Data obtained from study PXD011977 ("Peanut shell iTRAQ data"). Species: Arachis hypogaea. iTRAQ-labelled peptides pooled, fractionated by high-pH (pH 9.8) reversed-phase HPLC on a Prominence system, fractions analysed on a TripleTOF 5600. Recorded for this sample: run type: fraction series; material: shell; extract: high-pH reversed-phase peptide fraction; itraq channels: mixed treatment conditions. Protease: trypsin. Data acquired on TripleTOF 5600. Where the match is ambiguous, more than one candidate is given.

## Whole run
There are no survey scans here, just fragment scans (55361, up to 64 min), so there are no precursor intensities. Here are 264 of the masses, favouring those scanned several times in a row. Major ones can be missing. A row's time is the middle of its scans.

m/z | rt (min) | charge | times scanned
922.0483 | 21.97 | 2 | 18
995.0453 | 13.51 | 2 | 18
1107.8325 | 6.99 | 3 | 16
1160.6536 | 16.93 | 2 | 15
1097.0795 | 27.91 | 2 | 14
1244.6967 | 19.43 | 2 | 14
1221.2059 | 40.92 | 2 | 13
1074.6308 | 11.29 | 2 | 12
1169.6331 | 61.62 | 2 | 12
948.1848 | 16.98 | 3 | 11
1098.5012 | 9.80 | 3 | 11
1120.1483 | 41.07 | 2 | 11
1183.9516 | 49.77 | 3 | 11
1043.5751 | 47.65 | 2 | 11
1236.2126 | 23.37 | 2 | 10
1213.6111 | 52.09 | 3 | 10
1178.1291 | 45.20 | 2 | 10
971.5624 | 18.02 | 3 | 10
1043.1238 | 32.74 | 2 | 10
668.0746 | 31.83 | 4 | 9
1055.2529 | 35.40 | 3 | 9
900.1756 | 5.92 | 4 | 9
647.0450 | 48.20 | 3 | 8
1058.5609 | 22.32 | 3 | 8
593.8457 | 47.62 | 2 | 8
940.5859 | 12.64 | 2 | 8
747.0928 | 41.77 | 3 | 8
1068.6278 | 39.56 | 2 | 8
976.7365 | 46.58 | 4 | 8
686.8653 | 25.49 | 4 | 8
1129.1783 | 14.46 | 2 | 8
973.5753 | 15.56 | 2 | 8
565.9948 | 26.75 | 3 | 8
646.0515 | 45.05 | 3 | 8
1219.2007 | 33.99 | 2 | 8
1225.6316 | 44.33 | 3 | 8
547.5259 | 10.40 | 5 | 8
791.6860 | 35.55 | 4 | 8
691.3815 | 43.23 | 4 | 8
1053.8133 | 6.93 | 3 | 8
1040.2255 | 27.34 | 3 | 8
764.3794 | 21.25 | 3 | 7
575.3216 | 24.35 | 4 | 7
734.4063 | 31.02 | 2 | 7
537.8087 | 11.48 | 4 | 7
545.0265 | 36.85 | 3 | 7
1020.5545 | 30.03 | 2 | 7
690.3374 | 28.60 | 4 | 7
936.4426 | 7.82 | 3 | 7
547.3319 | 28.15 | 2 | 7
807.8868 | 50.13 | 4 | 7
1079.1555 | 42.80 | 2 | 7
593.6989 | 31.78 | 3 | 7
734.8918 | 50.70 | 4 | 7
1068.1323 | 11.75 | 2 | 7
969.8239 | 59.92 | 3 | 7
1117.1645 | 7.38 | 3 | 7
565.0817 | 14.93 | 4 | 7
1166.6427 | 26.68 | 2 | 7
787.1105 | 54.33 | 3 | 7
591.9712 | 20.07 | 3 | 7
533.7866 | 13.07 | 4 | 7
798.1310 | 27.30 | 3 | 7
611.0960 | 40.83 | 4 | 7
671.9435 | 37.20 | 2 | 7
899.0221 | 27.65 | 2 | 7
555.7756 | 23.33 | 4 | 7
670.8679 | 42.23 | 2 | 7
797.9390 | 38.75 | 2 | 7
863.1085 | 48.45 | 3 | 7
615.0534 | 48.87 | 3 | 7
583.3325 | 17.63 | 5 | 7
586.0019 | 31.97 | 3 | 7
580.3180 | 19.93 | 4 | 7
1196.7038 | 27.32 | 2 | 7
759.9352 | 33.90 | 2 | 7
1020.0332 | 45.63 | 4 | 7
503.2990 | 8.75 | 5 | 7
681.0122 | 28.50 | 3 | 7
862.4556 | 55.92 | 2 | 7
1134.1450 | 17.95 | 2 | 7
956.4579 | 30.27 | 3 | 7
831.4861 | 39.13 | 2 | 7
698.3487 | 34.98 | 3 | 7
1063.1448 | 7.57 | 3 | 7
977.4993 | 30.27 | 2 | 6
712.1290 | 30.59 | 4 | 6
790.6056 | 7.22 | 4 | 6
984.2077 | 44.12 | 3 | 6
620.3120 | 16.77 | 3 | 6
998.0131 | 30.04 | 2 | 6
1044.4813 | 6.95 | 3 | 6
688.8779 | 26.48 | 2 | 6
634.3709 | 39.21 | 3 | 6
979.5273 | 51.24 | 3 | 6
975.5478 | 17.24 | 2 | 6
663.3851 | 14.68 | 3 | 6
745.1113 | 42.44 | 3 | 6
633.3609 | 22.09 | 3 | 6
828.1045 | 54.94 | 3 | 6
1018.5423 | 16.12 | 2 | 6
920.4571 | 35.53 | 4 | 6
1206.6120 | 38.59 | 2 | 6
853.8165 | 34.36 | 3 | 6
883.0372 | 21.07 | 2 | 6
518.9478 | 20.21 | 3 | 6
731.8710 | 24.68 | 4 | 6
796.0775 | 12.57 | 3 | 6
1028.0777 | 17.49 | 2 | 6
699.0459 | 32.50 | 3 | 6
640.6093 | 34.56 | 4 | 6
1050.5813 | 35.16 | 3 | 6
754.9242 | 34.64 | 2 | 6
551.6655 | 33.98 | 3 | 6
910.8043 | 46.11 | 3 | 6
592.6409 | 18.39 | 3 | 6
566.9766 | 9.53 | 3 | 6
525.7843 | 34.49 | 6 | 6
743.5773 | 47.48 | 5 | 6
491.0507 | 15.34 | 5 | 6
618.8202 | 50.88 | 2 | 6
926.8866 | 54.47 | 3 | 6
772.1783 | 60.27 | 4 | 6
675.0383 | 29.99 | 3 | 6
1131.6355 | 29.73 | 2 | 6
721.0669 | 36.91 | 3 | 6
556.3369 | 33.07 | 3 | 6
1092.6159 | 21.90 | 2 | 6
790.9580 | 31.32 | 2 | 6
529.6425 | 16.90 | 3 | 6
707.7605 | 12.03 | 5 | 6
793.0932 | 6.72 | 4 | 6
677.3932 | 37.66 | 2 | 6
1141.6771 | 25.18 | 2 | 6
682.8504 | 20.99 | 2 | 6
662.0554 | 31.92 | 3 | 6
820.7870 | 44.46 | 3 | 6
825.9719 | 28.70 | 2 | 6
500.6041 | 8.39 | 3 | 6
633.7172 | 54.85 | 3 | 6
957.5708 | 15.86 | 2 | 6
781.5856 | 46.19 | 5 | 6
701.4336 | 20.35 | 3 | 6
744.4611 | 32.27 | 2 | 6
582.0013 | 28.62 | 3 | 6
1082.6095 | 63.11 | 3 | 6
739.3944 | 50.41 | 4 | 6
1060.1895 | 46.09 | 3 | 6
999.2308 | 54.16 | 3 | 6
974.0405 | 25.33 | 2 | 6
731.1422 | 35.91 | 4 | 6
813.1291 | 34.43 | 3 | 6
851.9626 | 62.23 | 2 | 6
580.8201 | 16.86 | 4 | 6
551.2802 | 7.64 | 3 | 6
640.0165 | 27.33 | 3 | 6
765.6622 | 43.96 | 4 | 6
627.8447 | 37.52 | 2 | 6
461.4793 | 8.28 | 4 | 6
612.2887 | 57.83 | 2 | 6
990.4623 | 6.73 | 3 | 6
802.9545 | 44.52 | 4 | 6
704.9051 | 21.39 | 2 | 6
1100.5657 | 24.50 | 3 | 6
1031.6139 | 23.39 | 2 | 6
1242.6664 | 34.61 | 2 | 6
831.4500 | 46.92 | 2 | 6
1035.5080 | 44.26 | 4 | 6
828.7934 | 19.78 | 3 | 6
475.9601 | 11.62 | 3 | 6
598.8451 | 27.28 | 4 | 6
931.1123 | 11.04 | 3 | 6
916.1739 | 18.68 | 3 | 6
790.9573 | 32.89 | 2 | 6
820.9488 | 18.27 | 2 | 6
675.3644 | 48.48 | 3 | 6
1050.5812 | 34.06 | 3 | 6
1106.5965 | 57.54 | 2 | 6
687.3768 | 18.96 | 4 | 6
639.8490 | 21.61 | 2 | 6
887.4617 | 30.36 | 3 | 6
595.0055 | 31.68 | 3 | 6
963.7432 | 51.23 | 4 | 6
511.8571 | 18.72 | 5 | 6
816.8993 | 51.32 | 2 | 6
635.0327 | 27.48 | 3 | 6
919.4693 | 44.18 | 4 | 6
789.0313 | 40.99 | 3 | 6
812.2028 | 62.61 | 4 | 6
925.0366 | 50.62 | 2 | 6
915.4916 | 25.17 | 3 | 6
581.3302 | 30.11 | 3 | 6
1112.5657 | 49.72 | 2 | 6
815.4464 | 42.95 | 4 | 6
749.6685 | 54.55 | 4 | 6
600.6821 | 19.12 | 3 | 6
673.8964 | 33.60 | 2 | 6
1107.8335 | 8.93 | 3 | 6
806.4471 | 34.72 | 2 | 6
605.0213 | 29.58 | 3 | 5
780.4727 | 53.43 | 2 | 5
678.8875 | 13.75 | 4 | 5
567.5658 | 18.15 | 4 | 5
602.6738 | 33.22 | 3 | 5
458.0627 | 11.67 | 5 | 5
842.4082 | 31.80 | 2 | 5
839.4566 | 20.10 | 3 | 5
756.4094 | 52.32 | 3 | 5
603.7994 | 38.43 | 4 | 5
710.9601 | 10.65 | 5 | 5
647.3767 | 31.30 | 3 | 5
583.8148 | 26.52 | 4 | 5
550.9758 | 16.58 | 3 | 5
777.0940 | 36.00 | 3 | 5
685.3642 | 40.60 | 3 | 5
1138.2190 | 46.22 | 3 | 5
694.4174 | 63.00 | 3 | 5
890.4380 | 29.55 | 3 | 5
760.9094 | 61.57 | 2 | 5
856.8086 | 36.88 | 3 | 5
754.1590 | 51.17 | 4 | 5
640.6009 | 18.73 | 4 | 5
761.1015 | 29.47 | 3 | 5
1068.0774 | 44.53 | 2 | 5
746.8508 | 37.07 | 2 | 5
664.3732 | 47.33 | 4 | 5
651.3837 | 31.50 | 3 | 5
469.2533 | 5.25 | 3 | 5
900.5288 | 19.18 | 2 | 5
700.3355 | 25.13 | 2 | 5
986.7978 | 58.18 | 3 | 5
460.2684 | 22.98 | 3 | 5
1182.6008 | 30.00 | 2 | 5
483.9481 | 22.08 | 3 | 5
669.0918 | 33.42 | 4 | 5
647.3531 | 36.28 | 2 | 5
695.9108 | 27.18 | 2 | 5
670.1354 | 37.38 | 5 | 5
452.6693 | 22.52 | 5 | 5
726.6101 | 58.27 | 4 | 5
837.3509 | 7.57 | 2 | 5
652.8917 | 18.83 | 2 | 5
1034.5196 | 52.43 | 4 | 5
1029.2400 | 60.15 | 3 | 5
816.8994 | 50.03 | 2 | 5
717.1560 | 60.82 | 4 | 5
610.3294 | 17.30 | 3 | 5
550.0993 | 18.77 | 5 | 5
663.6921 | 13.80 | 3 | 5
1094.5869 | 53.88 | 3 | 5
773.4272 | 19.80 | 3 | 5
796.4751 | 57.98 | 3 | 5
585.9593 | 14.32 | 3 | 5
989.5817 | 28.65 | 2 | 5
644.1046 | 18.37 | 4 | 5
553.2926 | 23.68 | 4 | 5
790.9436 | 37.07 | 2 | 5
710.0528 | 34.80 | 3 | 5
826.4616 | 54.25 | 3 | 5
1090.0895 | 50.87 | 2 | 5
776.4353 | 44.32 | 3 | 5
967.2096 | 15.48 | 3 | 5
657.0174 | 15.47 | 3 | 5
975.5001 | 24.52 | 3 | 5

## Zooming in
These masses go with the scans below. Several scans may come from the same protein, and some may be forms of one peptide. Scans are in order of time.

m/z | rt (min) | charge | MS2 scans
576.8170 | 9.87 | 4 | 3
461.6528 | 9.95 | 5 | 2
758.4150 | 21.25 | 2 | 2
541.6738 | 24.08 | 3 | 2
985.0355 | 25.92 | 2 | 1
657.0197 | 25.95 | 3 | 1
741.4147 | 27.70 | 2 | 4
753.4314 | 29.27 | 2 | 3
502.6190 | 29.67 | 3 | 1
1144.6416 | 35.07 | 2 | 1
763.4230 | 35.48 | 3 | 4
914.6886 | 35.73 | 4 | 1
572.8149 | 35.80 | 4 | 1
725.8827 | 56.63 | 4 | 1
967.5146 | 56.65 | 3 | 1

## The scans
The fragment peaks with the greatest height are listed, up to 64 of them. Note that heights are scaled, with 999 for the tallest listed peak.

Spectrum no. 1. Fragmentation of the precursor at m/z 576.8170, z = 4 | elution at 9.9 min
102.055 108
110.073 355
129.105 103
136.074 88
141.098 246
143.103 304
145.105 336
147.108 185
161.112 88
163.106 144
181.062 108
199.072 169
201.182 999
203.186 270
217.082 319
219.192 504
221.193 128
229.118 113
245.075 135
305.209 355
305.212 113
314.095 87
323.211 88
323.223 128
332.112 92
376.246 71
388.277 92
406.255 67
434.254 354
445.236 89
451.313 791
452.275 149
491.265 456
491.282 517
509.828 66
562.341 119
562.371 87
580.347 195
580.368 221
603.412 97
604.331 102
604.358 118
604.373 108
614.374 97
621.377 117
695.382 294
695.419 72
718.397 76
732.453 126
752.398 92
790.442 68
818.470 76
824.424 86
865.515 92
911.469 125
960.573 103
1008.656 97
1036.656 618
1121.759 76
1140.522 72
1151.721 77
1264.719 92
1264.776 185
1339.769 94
Peptide candidates:
#1 [+304.2054]-EGLK[+304.2054]LDESEDEK[+304.2054]	0.99
Matched peaks: imm E = 102.055, cleaved tag = 305.212, a1 = 406.255, b1 = 434.254, y1 = 451.313, b2 = 491.282, b4-H2O²⁺ = 509.828, y2-H2O = 562.341, y2 = 580.368, internal GLK[+304.2054] = 603.412, b3 = 604.358, y3 = 695.382, y4 = 824.424, y5 = 911.469, a4 = 1008.656, b4 = 1036.656, b6 = 1264.776

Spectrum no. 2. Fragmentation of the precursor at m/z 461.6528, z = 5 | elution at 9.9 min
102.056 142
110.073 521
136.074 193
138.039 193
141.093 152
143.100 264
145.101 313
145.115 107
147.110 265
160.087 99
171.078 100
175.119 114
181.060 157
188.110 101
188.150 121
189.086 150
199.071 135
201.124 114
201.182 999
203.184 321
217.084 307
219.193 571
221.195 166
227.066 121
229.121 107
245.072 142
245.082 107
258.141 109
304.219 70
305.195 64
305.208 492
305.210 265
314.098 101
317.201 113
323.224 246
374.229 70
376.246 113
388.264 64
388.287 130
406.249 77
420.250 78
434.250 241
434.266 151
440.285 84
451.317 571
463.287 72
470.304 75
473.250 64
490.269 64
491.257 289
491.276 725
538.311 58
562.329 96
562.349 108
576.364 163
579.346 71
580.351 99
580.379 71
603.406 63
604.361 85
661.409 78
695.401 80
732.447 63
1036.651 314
Same neutral mass as scan 1, in a different charge state and at about the same time. Recurring here: scan 1's b1, b2, b3, b4 and y1.
Peptide candidates:
#1 [+304.2054]-EGLK[+304.2054]LDESEDEK[+304.2054]	0.99
Matched peaks: imm E = 102.056, cleaved tag = 305.210, b1 = 434.250, y1 = 451.317, a2 = 463.287, b2 = 491.276, y2-H2O = 562.349, a3 = 576.364, y2 = 580.351, b3 = 604.361, y3 = 695.401, b4 = 1036.651

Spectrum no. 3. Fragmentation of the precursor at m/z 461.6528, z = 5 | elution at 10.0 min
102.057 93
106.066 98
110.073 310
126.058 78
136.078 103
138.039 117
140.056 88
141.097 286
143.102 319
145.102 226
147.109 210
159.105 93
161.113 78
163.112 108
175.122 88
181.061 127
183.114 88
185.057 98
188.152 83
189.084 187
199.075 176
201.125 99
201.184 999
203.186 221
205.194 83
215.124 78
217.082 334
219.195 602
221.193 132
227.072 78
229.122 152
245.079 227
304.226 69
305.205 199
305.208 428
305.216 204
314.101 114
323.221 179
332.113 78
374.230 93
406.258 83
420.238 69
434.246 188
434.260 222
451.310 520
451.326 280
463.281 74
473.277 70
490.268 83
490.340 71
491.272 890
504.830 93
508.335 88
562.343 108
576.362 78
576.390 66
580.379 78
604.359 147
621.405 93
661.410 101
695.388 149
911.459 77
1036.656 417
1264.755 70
Same precursor as scan 2 and at about the same time. Shared peaks include scan 2's b1, b2, b3, b4, y1 and y3.
Peptide candidates:
#1 [+304.2054]-EGLK[+304.2054]LDESEDEK[+304.2054]	0.99
Matched peaks: a1 = 406.258, b1 = 434.260, y1 = 451.310, a2 = 463.281, b2 = 491.272, y2-H2O = 562.343, a3 = 576.362, b3 = 604.359, y3 = 695.388, y5 = 911.459, b4 = 1036.656, b6 = 1264.755

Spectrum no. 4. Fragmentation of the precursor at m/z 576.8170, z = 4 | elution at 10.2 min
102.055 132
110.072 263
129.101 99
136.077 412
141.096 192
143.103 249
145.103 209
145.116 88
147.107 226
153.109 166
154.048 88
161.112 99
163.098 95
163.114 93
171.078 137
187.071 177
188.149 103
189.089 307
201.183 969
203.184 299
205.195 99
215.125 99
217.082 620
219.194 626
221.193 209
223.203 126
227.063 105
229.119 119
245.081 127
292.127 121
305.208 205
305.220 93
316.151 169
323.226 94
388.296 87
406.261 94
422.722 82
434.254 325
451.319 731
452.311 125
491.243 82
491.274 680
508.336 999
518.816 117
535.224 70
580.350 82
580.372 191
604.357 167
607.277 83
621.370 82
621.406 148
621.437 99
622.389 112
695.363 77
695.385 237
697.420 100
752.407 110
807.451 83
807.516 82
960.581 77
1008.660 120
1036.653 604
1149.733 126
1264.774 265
The same precursor as scan 1 and at about the same time. Recurring here: that scan's b1, b2, b3, b4, b6, y1 and y3.
Peptide candidates:
#1 [+304.2054]-EGLK[+304.2054]LDESEDEK[+304.2054]	0.99
Matched peaks: imm E = 102.055, a1 = 406.261, b1 = 434.254, y1 = 451.319, b2 = 491.274, y2 = 580.350, b3 = 604.357, y3 = 695.385, b7²⁺ = 697.420, a4 = 1008.660, b4 = 1036.653, b5 = 1149.733, b6 = 1264.774

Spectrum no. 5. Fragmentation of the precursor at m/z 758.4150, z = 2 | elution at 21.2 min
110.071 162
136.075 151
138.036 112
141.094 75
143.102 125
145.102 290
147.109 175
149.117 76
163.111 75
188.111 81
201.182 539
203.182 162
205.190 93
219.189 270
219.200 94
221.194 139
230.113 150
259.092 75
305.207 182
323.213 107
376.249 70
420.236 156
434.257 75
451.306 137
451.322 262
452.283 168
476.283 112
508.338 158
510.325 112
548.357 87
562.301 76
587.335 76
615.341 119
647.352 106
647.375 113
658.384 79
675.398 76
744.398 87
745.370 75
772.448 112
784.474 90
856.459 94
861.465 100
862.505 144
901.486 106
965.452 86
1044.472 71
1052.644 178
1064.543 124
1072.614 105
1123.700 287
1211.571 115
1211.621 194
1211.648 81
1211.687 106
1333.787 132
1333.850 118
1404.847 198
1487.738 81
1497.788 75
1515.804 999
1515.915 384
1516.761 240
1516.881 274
Peptide candidates: no peptide assigned

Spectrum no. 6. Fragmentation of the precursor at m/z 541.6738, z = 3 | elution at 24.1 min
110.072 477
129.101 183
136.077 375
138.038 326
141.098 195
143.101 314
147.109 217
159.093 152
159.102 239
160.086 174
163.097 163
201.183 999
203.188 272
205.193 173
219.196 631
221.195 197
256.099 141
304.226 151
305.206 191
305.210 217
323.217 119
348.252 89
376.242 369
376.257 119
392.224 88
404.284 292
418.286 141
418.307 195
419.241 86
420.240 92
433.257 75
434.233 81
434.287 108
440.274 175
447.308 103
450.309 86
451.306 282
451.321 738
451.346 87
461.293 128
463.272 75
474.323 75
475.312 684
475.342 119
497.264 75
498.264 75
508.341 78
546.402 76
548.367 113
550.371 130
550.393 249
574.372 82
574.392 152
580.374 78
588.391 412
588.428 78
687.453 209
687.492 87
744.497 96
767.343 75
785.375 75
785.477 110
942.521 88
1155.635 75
Peptide candidates:
#1 [+304.2054]-AVLVGESIVK[+304.2054]	0.99
Matched peaks: a1 = 348.252, b1 = 376.257, y1-NH3 = 434.287, y5²⁺ = 440.274, y1 = 451.321, b2 = 475.312, y2 = 550.393, b3 = 588.391, b5 = 744.497

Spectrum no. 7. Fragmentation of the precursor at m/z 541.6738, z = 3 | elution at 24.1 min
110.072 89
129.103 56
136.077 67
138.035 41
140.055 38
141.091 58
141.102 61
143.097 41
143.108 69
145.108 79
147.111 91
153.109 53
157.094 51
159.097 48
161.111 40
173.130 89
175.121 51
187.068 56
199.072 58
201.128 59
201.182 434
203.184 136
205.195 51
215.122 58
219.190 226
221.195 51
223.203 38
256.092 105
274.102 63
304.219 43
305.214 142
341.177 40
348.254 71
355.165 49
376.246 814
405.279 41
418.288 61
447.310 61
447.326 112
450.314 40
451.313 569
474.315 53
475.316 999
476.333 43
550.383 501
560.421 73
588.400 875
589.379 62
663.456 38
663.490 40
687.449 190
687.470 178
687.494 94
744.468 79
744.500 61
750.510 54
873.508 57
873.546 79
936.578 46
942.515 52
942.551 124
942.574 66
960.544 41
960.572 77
The same precursor as scan 6 and at about the same time. The peaks in common include scan 6's b1, b2, b3, b5, y1 and y2.
Peptide candidates:
#1 [+304.2054]-AVLVGESIVK[+304.2054]	0.99
Matched peaks: internal GES-H2O = 256.092, internal GES = 274.102, cleaved tag = 305.214, a1 = 348.254, b1 = 376.246, a2 = 447.326, y1 = 451.313, b2 = 475.316, y2 = 550.383, b3 = 588.400, b4 = 687.470, b5 = 744.500, y4 = 750.510, b6 = 873.546, y6 = 936.578, b7-H2O = 942.551, b7 = 960.572

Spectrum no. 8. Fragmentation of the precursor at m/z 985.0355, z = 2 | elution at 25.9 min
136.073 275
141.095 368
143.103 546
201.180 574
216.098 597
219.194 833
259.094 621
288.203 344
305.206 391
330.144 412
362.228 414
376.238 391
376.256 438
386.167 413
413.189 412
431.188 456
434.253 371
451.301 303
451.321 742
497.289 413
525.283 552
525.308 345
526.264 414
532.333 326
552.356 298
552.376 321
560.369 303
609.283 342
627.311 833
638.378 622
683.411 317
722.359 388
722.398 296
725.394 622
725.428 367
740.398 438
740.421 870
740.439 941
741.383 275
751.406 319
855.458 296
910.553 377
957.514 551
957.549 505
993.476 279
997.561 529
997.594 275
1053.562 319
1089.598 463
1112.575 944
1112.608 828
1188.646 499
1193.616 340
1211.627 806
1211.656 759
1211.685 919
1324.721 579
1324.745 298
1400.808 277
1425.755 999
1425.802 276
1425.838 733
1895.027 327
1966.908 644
Peptide candidates:
#1 TNNTLTIVDSGIGMTK[+304.2054]	0.99
Matched peaks: b2 = 216.098, b3 = 330.144, b4 = 431.188, y1 = 451.321, b5-H2O = 526.264, y2 = 552.356, b6-H2O = 627.311, y3 = 683.411, b7-H2O = 740.398, y4 = 740.421, b7-NH3 = 741.383, y7 = 997.561, y8 = 1112.608, b12-H2O = 1211.627, y9 = 1211.656, y10 = 1324.745, y11 = 1425.802

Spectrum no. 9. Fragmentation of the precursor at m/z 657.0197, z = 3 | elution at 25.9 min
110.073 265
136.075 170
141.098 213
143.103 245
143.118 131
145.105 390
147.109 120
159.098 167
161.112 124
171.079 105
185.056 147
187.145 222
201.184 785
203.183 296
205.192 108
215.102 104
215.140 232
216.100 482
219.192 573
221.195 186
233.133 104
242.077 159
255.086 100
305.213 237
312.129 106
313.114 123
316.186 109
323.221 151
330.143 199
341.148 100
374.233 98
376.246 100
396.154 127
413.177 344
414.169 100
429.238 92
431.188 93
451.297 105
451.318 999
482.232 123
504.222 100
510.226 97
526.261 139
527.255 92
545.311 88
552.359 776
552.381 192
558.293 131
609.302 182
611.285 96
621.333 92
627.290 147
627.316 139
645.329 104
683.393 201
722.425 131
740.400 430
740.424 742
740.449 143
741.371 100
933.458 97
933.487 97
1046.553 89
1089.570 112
Same neutral mass as scan 8, in a different charge state and at about the same time. Shared peaks include that scan's b2, b3, b4, y1, y2 and y4.
Peptide candidates:
#1 TNNTLTIVDSGIGMTK[+304.2054]	0.99
Matched peaks: internal TL-CO = 187.145, internal VD = 215.102, internal TL = 215.140, b2 = 216.100, cleaved tag = 305.213, b3-H2O = 312.129, b3-NH3 = 313.114, internal TLT = 316.186, b3 = 330.143, b4-H2O = 413.177, b4-NH3 = 414.169, b4 = 431.188, y1 = 451.318, b5-H2O = 526.261, b5-NH3 = 527.255, y2 = 552.359, b6-H2O = 627.316, b6 = 645.329, y3 = 683.393, y4-H2O = 722.425, b7-H2O = 740.400, y4 = 740.424, b7-NH3 = 741.371

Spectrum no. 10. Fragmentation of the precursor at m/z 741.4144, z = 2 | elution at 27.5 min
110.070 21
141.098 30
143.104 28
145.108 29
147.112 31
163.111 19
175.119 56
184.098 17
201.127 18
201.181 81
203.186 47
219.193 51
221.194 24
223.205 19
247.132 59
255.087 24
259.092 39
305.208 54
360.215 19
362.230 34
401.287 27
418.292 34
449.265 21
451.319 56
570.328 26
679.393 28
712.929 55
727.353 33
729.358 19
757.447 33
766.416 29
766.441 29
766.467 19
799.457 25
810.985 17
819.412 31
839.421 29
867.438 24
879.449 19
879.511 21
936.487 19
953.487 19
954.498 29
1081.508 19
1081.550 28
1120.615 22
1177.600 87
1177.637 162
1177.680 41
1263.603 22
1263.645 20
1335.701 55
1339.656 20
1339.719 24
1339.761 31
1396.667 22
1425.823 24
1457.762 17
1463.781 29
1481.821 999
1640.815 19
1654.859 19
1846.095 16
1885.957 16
Peptide candidates:
#1 [+304.2054]-GSFENLELIR	0.90
Matched peaks: y1 = 175.119, b1 = 362.230, y3 = 401.287, b2 = 449.265, y6 = 757.447, b5 = 839.421, b7 = 1081.550, y9 = 1120.615, b8-NH3 = 1177.600, p = 1481.821

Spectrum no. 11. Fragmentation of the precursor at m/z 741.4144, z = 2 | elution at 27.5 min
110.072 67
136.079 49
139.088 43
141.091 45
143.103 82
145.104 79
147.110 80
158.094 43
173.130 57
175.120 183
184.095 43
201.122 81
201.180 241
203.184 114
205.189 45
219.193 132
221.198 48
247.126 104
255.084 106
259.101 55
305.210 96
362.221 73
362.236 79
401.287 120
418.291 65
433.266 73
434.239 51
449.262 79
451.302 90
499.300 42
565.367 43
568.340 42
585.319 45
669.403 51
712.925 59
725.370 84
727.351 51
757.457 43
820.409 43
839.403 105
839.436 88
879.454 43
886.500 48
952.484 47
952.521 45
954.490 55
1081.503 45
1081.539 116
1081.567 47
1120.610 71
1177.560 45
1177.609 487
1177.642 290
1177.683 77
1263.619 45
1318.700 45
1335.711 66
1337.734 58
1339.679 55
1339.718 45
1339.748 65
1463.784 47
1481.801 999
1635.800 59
The same precursor as scan 10 and at about the same time. Recurring here: that scan's b1, b2, b5, b7, y1, y3, y6 and y9.
Peptide candidates:
#1 [+304.2054]-GSFENLELIR	0.99
Matched peaks: y1-NH3 = 158.094, y1 = 175.120, cleaved tag = 305.210, b1 = 362.236, y3 = 401.287, b2 = 449.262, a3 = 568.340, b4 = 725.370, y6 = 757.457, b5 = 839.436, y7 = 886.500, b6 = 952.521, b7 = 1081.539, y9 = 1120.610, b8-NH3 = 1177.609

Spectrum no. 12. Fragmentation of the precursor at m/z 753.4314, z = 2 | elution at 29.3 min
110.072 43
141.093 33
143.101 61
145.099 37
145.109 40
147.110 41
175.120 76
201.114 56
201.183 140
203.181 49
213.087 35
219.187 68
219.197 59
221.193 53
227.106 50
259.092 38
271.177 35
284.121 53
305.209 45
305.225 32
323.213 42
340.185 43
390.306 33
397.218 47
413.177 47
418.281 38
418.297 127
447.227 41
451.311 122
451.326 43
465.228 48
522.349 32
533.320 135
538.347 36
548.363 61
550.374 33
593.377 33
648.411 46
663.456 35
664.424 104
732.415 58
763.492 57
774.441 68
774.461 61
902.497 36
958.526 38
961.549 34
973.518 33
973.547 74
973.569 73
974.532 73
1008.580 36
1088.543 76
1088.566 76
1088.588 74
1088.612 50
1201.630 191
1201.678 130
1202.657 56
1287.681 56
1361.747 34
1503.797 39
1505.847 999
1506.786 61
Peptide candidates:
#1 [+304.2054]-LDAQPELFIR	0.99
Matched peaks: y1 = 175.120, y2-NH3 = 271.177, cleaved tag = 305.209, internal PEL = 340.185, a1 = 390.306, b1 = 418.297, b2 = 533.320, y4 = 548.363, b4 = 732.415, y6 = 774.441, y7 = 902.497, b6 = 958.526, y8 = 973.547, y9 = 1088.566, b8-NH3 = 1201.630

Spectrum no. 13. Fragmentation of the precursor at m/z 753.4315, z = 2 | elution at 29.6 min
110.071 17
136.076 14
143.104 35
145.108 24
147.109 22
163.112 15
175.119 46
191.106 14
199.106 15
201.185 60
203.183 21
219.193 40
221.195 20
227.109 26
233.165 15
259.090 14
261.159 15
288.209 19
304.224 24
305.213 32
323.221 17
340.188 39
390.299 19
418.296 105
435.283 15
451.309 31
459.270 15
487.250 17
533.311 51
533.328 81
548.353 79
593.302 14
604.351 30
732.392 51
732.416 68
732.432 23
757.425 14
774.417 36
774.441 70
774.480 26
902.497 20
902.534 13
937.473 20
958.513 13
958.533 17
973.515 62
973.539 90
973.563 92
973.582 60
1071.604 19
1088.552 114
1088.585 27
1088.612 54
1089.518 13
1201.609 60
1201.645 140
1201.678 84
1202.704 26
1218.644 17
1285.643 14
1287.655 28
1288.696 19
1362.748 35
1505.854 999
Same precursor as scan 12 and at about the same time. Shared peaks include that scan's b4, b6, y1, y4, y6, y7, y8 and y9.
Peptide candidates:
#1 [+304.2054]-LDAQPELFIR	0.99
Matched peaks: y1 = 175.119, y2 = 288.209, cleaved tag = 305.213, internal PEL = 340.188, a1 = 390.299, b1 = 418.296, internal PELF = 487.250, b2 = 533.328, y4 = 548.353, b3 = 604.351, b4 = 732.416, y6-NH3 = 757.425, y6 = 774.441, y7 = 902.497, b6 = 958.513, y8 = 973.539, b7 = 1071.604, y9 = 1088.585, b8-NH3 = 1201.645, b8 = 1218.644, p = 1505.854

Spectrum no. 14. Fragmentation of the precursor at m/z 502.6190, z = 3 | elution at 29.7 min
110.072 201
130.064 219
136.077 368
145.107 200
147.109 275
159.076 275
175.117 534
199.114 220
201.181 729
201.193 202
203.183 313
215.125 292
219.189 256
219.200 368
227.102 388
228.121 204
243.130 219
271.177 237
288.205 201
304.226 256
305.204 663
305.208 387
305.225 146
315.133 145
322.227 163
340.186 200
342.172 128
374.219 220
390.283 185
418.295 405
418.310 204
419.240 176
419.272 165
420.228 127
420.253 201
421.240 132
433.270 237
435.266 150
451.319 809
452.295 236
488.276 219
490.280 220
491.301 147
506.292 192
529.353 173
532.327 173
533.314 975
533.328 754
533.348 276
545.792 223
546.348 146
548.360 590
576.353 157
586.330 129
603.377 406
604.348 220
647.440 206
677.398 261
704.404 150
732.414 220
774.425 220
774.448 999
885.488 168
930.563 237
The same neutral mass as scan 12, in a different charge state and at about the same time. Shared peaks include that scan's b1, b2, b4, y1, y4 and y6.
Peptide candidates:
#1 [+304.2054]-LDAQPELFIR	0.99
Matched peaks: y1 = 175.117, y2-NH3 = 271.177, y2 = 288.205, internal PEL = 340.186, b1 = 418.295, y3 = 435.266, b2 = 533.328, y4 = 548.360, y5 = 677.398, b4 = 732.414, y6 = 774.448, y7-NH3 = 885.488

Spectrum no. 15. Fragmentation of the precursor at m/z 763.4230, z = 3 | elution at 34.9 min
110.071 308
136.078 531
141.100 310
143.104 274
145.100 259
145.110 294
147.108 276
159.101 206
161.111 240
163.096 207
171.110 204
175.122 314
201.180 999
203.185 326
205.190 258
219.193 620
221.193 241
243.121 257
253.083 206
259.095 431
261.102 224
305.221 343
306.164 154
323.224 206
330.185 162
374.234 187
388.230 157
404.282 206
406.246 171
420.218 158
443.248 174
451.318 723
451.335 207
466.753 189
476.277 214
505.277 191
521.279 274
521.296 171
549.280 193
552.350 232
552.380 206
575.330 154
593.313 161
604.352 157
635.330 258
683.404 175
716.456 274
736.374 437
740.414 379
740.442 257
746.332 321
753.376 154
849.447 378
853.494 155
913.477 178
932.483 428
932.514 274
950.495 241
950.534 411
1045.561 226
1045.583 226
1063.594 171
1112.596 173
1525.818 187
Peptide candidates:
#1 [+304.2054]-TN[+0.9840]NTLTIIDSGIGMTK[+304.2054]	0.85
#2 [+304.2054]-TNN[+0.9840]TLTIIDSGIGMTK[+304.2054]	0.10
Matched peaks, taking the likeliest candidate: internal TIID = 443.248, y1 = 451.318, b2 = 521.279, b3 = 635.330, y3 = 683.404, b4 = 736.374, y4 = 740.414, b5 = 849.447, b6-H2O = 932.514, b6 = 950.495, b7-H2O = 1045.583, b7 = 1063.594, y8 = 1112.596

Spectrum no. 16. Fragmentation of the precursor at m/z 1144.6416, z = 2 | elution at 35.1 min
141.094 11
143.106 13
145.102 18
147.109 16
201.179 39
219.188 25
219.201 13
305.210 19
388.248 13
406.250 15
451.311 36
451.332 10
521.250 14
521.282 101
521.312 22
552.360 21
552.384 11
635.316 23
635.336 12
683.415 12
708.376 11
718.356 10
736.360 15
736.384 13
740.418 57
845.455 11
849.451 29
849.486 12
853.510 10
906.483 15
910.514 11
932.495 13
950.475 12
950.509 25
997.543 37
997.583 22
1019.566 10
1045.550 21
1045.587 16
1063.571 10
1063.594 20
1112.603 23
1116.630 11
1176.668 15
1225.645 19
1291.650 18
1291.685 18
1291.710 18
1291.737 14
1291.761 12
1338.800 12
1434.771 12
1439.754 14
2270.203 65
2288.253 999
Same neutral mass as scan 15, at another charge and at about the same time. Shared peaks include that scan's b4, b5, b6, b7, y1, y3, y4 and y8.
Peptide candidates:
#1 [+304.2054]-TN[+0.9840]NTLTIIDSGIGMTK[+304.2054]	0.95
Matched peaks: cleaved tag = 305.210, y1 = 451.311, b2 = 521.282, y2 = 552.360, b3 = 635.336, y3 = 683.415, b4-H2O = 718.356, b4 = 736.384, y4 = 740.418, b5 = 849.451, y5 = 853.510, b6-H2O = 932.495, b6 = 950.509, y7 = 997.583, b7-H2O = 1045.587, b7 = 1063.594, y8 = 1112.603, b8 = 1176.668, b9 = 1291.710, p = 2288.253

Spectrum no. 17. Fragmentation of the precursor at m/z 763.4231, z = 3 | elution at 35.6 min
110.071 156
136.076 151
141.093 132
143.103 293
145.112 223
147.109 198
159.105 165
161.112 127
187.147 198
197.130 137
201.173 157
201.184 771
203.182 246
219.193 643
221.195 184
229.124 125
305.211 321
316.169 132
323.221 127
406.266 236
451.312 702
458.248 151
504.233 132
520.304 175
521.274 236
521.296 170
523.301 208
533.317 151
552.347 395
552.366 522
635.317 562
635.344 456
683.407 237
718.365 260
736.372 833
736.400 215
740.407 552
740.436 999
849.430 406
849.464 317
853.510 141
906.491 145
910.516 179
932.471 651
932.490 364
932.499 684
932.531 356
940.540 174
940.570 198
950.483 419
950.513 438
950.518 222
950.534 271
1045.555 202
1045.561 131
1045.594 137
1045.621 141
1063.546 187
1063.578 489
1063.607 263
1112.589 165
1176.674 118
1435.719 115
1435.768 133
The same precursor as scan 15. A modification may sit on another residue here, which would move the fragments between the two sites. Shared peaks include scan 15's b4, b5, b6, b7, y1, y3 and y8.
Peptide candidates:
#1 [+304.2054]-TNN[+0.9840]TLTIIDSGIGMTK[+304.2054]	0.75
#2 [+304.2054]-TN[+0.9840]NTLTIIDSGIGMTK[+304.2054]	0.20
Matched peaks, taking the likeliest candidate: cleaved tag = 305.211, b1 = 406.266, y1 = 451.312, b2 = 520.304, y2 = 552.366, y3 = 683.407, b4-H2O = 718.365, b4 = 736.372, y4 = 740.436, b5 = 849.464, y5 = 853.510, y6 = 910.516, b6-H2O = 932.499, b6 = 950.513, b7-H2O = 1045.594, b7 = 1063.607, y8 = 1112.589, b8 = 1176.674, b11 = 1435.768

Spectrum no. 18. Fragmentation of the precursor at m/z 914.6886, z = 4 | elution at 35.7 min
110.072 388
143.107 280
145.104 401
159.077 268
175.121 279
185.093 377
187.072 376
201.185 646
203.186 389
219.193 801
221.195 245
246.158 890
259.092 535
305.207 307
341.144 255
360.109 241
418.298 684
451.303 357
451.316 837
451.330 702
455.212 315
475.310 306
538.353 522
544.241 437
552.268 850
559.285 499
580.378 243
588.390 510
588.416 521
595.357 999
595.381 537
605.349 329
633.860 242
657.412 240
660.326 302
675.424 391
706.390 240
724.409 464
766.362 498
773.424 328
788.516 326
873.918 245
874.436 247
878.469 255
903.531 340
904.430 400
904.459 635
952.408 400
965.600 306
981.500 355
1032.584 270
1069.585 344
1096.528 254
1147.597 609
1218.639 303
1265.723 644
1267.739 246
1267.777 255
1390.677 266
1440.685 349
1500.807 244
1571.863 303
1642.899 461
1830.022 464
Peptide candidates:
#1 [+304.2054]-LGLSIDEDAGDADADM[+15.9949]PPLEDVDADAEGSK[+304.2054]	0.99
Matched peaks: cleaved tag = 305.207, b1 = 418.298, y1 = 451.316, internal PLED = 455.212, b2 = 475.310, y2 = 538.353, b3 = 588.390, y3 = 595.381, b4-H2O = 657.412, b4 = 675.424, y4-H2O = 706.390, y4 = 724.409, b5 = 788.516, y14²⁺ = 873.918, b6 = 903.531, y7 = 981.500, b7 = 1032.584, y8 = 1096.528, b8 = 1147.597, b9 = 1218.639, b11 = 1390.677

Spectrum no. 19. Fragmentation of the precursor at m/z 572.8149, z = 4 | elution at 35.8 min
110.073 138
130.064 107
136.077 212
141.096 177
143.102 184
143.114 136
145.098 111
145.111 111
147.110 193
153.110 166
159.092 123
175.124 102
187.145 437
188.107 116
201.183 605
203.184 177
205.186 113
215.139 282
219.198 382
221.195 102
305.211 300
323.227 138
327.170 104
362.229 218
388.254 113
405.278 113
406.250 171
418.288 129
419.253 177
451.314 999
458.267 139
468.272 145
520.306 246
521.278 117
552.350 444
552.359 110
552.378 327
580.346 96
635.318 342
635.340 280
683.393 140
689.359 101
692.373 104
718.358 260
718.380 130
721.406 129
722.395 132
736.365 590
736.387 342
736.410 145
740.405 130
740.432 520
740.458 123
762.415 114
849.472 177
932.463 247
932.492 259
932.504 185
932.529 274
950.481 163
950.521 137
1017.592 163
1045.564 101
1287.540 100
Same neutral mass as scan 15, at another charge. A modification may sit on another residue here, which would move the fragments between the two sites. Shared peaks include scan 15's b3, b4, y1 and y3.
Peptide candidates:
#1 [+304.2054]-TNN[+0.9840]TLTIIDSGIGMTK[+304.2054]	0.90
#2 [+304.2054]-TN[+0.9840]NTLTIIDSGIGMTK[+304.2054]	0.05
Matched peaks, taking the likeliest candidate: y1 = 451.314, b2 = 520.306, y2 = 552.359, b3 = 635.340, y3 = 683.393, b4-H2O = 718.358, b4 = 736.387, y4 = 740.432, b5 = 849.472, b6-H2O = 932.504, b6 = 950.521, b7-H2O = 1045.564

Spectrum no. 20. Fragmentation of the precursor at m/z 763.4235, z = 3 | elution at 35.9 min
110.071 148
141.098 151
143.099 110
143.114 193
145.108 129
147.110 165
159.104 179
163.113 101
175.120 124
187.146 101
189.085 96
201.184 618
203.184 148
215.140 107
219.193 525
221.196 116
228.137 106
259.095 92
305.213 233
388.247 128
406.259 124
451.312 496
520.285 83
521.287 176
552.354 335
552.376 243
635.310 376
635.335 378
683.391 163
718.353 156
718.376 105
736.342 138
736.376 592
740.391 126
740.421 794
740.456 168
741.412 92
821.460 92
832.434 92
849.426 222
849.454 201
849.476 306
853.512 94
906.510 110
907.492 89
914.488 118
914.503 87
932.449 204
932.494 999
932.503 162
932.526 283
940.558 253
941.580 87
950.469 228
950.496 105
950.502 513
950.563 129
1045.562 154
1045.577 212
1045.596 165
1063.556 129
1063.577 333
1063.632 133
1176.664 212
The same precursor as scan 15. Recurring here: scan 15's b3, b4, b5, b6, b7, y1, y3 and y4.
Peptide candidates:
#1 [+304.2054]-TN[+0.9840]NTLTIIDSGIGMTK[+304.2054]	0.90
#2 [+304.2054]-TNN[+0.9840]TLTIIDSGIGMTK[+304.2054]	0.10
Matched peaks, taking the likeliest candidate: cleaved tag = 305.213, b1 = 406.259, y1 = 451.312, b2 = 521.287, y2 = 552.376, b3 = 635.335, y3 = 683.391, b4-H2O = 718.376, b4 = 736.376, y4 = 740.421, a5 = 821.460, b5-NH3 = 832.434, b5 = 849.454, y5 = 853.512, b6-H2O = 932.503, b6 = 950.502, b7-H2O = 1045.577, b7 = 1063.577, b8 = 1176.664

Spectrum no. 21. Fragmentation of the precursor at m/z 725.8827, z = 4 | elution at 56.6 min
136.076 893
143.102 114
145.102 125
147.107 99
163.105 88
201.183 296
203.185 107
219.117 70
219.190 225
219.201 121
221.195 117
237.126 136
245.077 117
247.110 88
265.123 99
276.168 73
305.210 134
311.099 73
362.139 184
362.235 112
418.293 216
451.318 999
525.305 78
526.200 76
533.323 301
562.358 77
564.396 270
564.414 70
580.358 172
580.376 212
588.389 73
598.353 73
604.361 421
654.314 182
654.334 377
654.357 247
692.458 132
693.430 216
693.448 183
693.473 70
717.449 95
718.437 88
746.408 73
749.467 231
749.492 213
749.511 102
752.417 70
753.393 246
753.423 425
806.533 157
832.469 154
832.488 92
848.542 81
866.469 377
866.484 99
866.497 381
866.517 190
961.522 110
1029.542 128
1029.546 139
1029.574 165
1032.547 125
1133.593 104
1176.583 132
Peptide candidates:
#1 [+304.2054]-GYEVLYM[+15.9949]VDAIDEYAVGQLK[+304.2054]	0.99
Matched peaks: imm Y = 136.076, cleaved tag = 305.210, internal M[+15.9949]VD = 362.139, b1 = 362.235, y1 = 451.318, b2 = 525.305, y7-NH3²⁺ = 533.323, y2 = 564.396, b3 = 654.334, y3 = 692.458, y4 = 749.492, b4 = 753.423, y5 = 848.542, b5 = 866.497, b6 = 1029.546, b7 = 1176.583

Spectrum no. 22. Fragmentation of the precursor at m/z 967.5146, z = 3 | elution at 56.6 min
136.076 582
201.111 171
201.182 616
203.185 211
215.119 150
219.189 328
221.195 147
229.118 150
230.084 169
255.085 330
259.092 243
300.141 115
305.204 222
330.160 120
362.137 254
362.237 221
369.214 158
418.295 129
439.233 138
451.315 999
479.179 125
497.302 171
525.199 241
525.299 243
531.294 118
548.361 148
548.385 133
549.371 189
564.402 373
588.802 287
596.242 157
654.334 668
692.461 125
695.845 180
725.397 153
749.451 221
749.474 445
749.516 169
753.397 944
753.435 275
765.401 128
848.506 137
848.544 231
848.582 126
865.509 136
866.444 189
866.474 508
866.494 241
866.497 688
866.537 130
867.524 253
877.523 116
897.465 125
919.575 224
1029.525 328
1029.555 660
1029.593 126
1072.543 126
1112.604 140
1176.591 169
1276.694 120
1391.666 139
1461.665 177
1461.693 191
Same neutral mass as scan 21, in a different charge state and at about the same time. Recurring here: scan 21's b3, b5, b6, b7, y1, y2, y3 and y5.
Peptide candidates:
#1 [+304.2054]-GYEVLYM[+15.9949]VDAIDEYAVGQLK[+304.2054]	0.99
Matched peaks: imm Y = 136.076, internal M[+15.9949]VD = 362.137, b1 = 362.237, y1 = 451.315, internal DEYA = 479.179, a2 = 497.302, internal YM[+15.9949]VD = 525.199, b2 = 525.299, y2 = 564.402, b3 = 654.334, y3 = 692.461, y4 = 749.474, b4 = 753.397, y5 = 848.544, b5 = 866.494, y6 = 919.575, b6 = 1029.555, b7 = 1176.591

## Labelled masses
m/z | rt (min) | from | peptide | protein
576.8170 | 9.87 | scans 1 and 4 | [+304.2054]-EGLK[+304.2054]LDESEDEK[+304.2054] | Histidine kinase/HSP90-like ATPase domain-containing protein (A0A445C2X2)
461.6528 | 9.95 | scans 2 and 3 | [+304.2054]-EGLK[+304.2054]LDESEDEK[+304.2054] | Histidine kinase/HSP90-like ATPase domain-containing protein (A0A445C2X2)
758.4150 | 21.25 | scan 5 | unlabelled | -
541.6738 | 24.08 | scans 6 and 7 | [+304.2054]-AVLVGESIVK[+304.2054] | indole-3-glycerol-phosphate synthase (A0A444YDW0)
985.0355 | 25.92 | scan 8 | TNNTLTIVDSGIGMTK[+304.2054] | a variant or close relative of Histidine kinase/HSP90-like ATPase domain-containing protein (A0A445C2X2)
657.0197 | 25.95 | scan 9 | TNNTLTIVDSGIGMTK[+304.2054] | a variant or close relative of Histidine kinase/HSP90-like ATPase domain-containing protein (A0A445C2X2)
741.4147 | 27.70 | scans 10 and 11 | [+304.2054]-GSFENLELIR | indole-3-glycerol-phosphate synthase (A0A444YDW0)
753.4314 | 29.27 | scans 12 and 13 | [+304.2054]-LDAQPELFIR | a variant or close relative of Histidine kinase/HSP90-like ATPase domain-containing protein (A0A445C2X2)
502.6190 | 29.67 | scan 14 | [+304.2054]-LDAQPELFIR | a variant or close relative of Histidine kinase/HSP90-like ATPase domain-containing protein (A0A445C2X2)
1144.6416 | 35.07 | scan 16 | [+304.2054]-TN[+0.9840]NTLTIIDSGIGMTK[+304.2054] | Histidine kinase/HSP90-like ATPase domain-containing protein (A0A445C2X2)
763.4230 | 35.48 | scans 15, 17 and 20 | [+304.2054]-TN[+0.9840]NTLTIIDSGIGMTK[+304.2054] (site uncertain) | Histidine kinase/HSP90-like ATPase domain-containing protein (A0A445C2X2)
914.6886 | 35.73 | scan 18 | [+304.2054]-LGLSIDEDAGDADADM[+15.9949]PPLEDVDADAEGSK[+304.2054] | Histidine kinase/HSP90-like ATPase domain-containing protein (A0A445C2X2)
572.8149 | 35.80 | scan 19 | [+304.2054]-TNN[+0.9840]TLTIIDSGIGMTK[+304.2054] (site uncertain) | Histidine kinase/HSP90-like ATPase domain-containing protein (A0A445C2X2)
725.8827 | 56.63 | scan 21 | [+304.2054]-GYEVLYM[+15.9949]VDAIDEYAVGQLK[+304.2054] | Histidine kinase/HSP90-like ATPase domain-containing protein (A0A445C2X2)
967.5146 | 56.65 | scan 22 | [+304.2054]-GYEVLYM[+15.9949]VDAIDEYAVGQLK[+304.2054] | Histidine kinase/HSP90-like ATPase domain-containing protein (A0A445C2X2)

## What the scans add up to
- Scans 1, 2, 3, 4, 8, 9, 12, 13, 14, 15, 16, 17, 18, 19, 20, 21 and 22: 6 peptides of Histidine kinase/HSP90-like ATPase domain-containing protein (Ahy_A07g031110, A0A445C2X2) or of its close relatives.
- Scans 6, 7, 10 and 11: 2 peptides of indole-3-glycerol-phosphate synthase (Ahy_B07g088155, A0A444YDW0). These scans cover residues 218-227 and 364-373 of its 392 residues.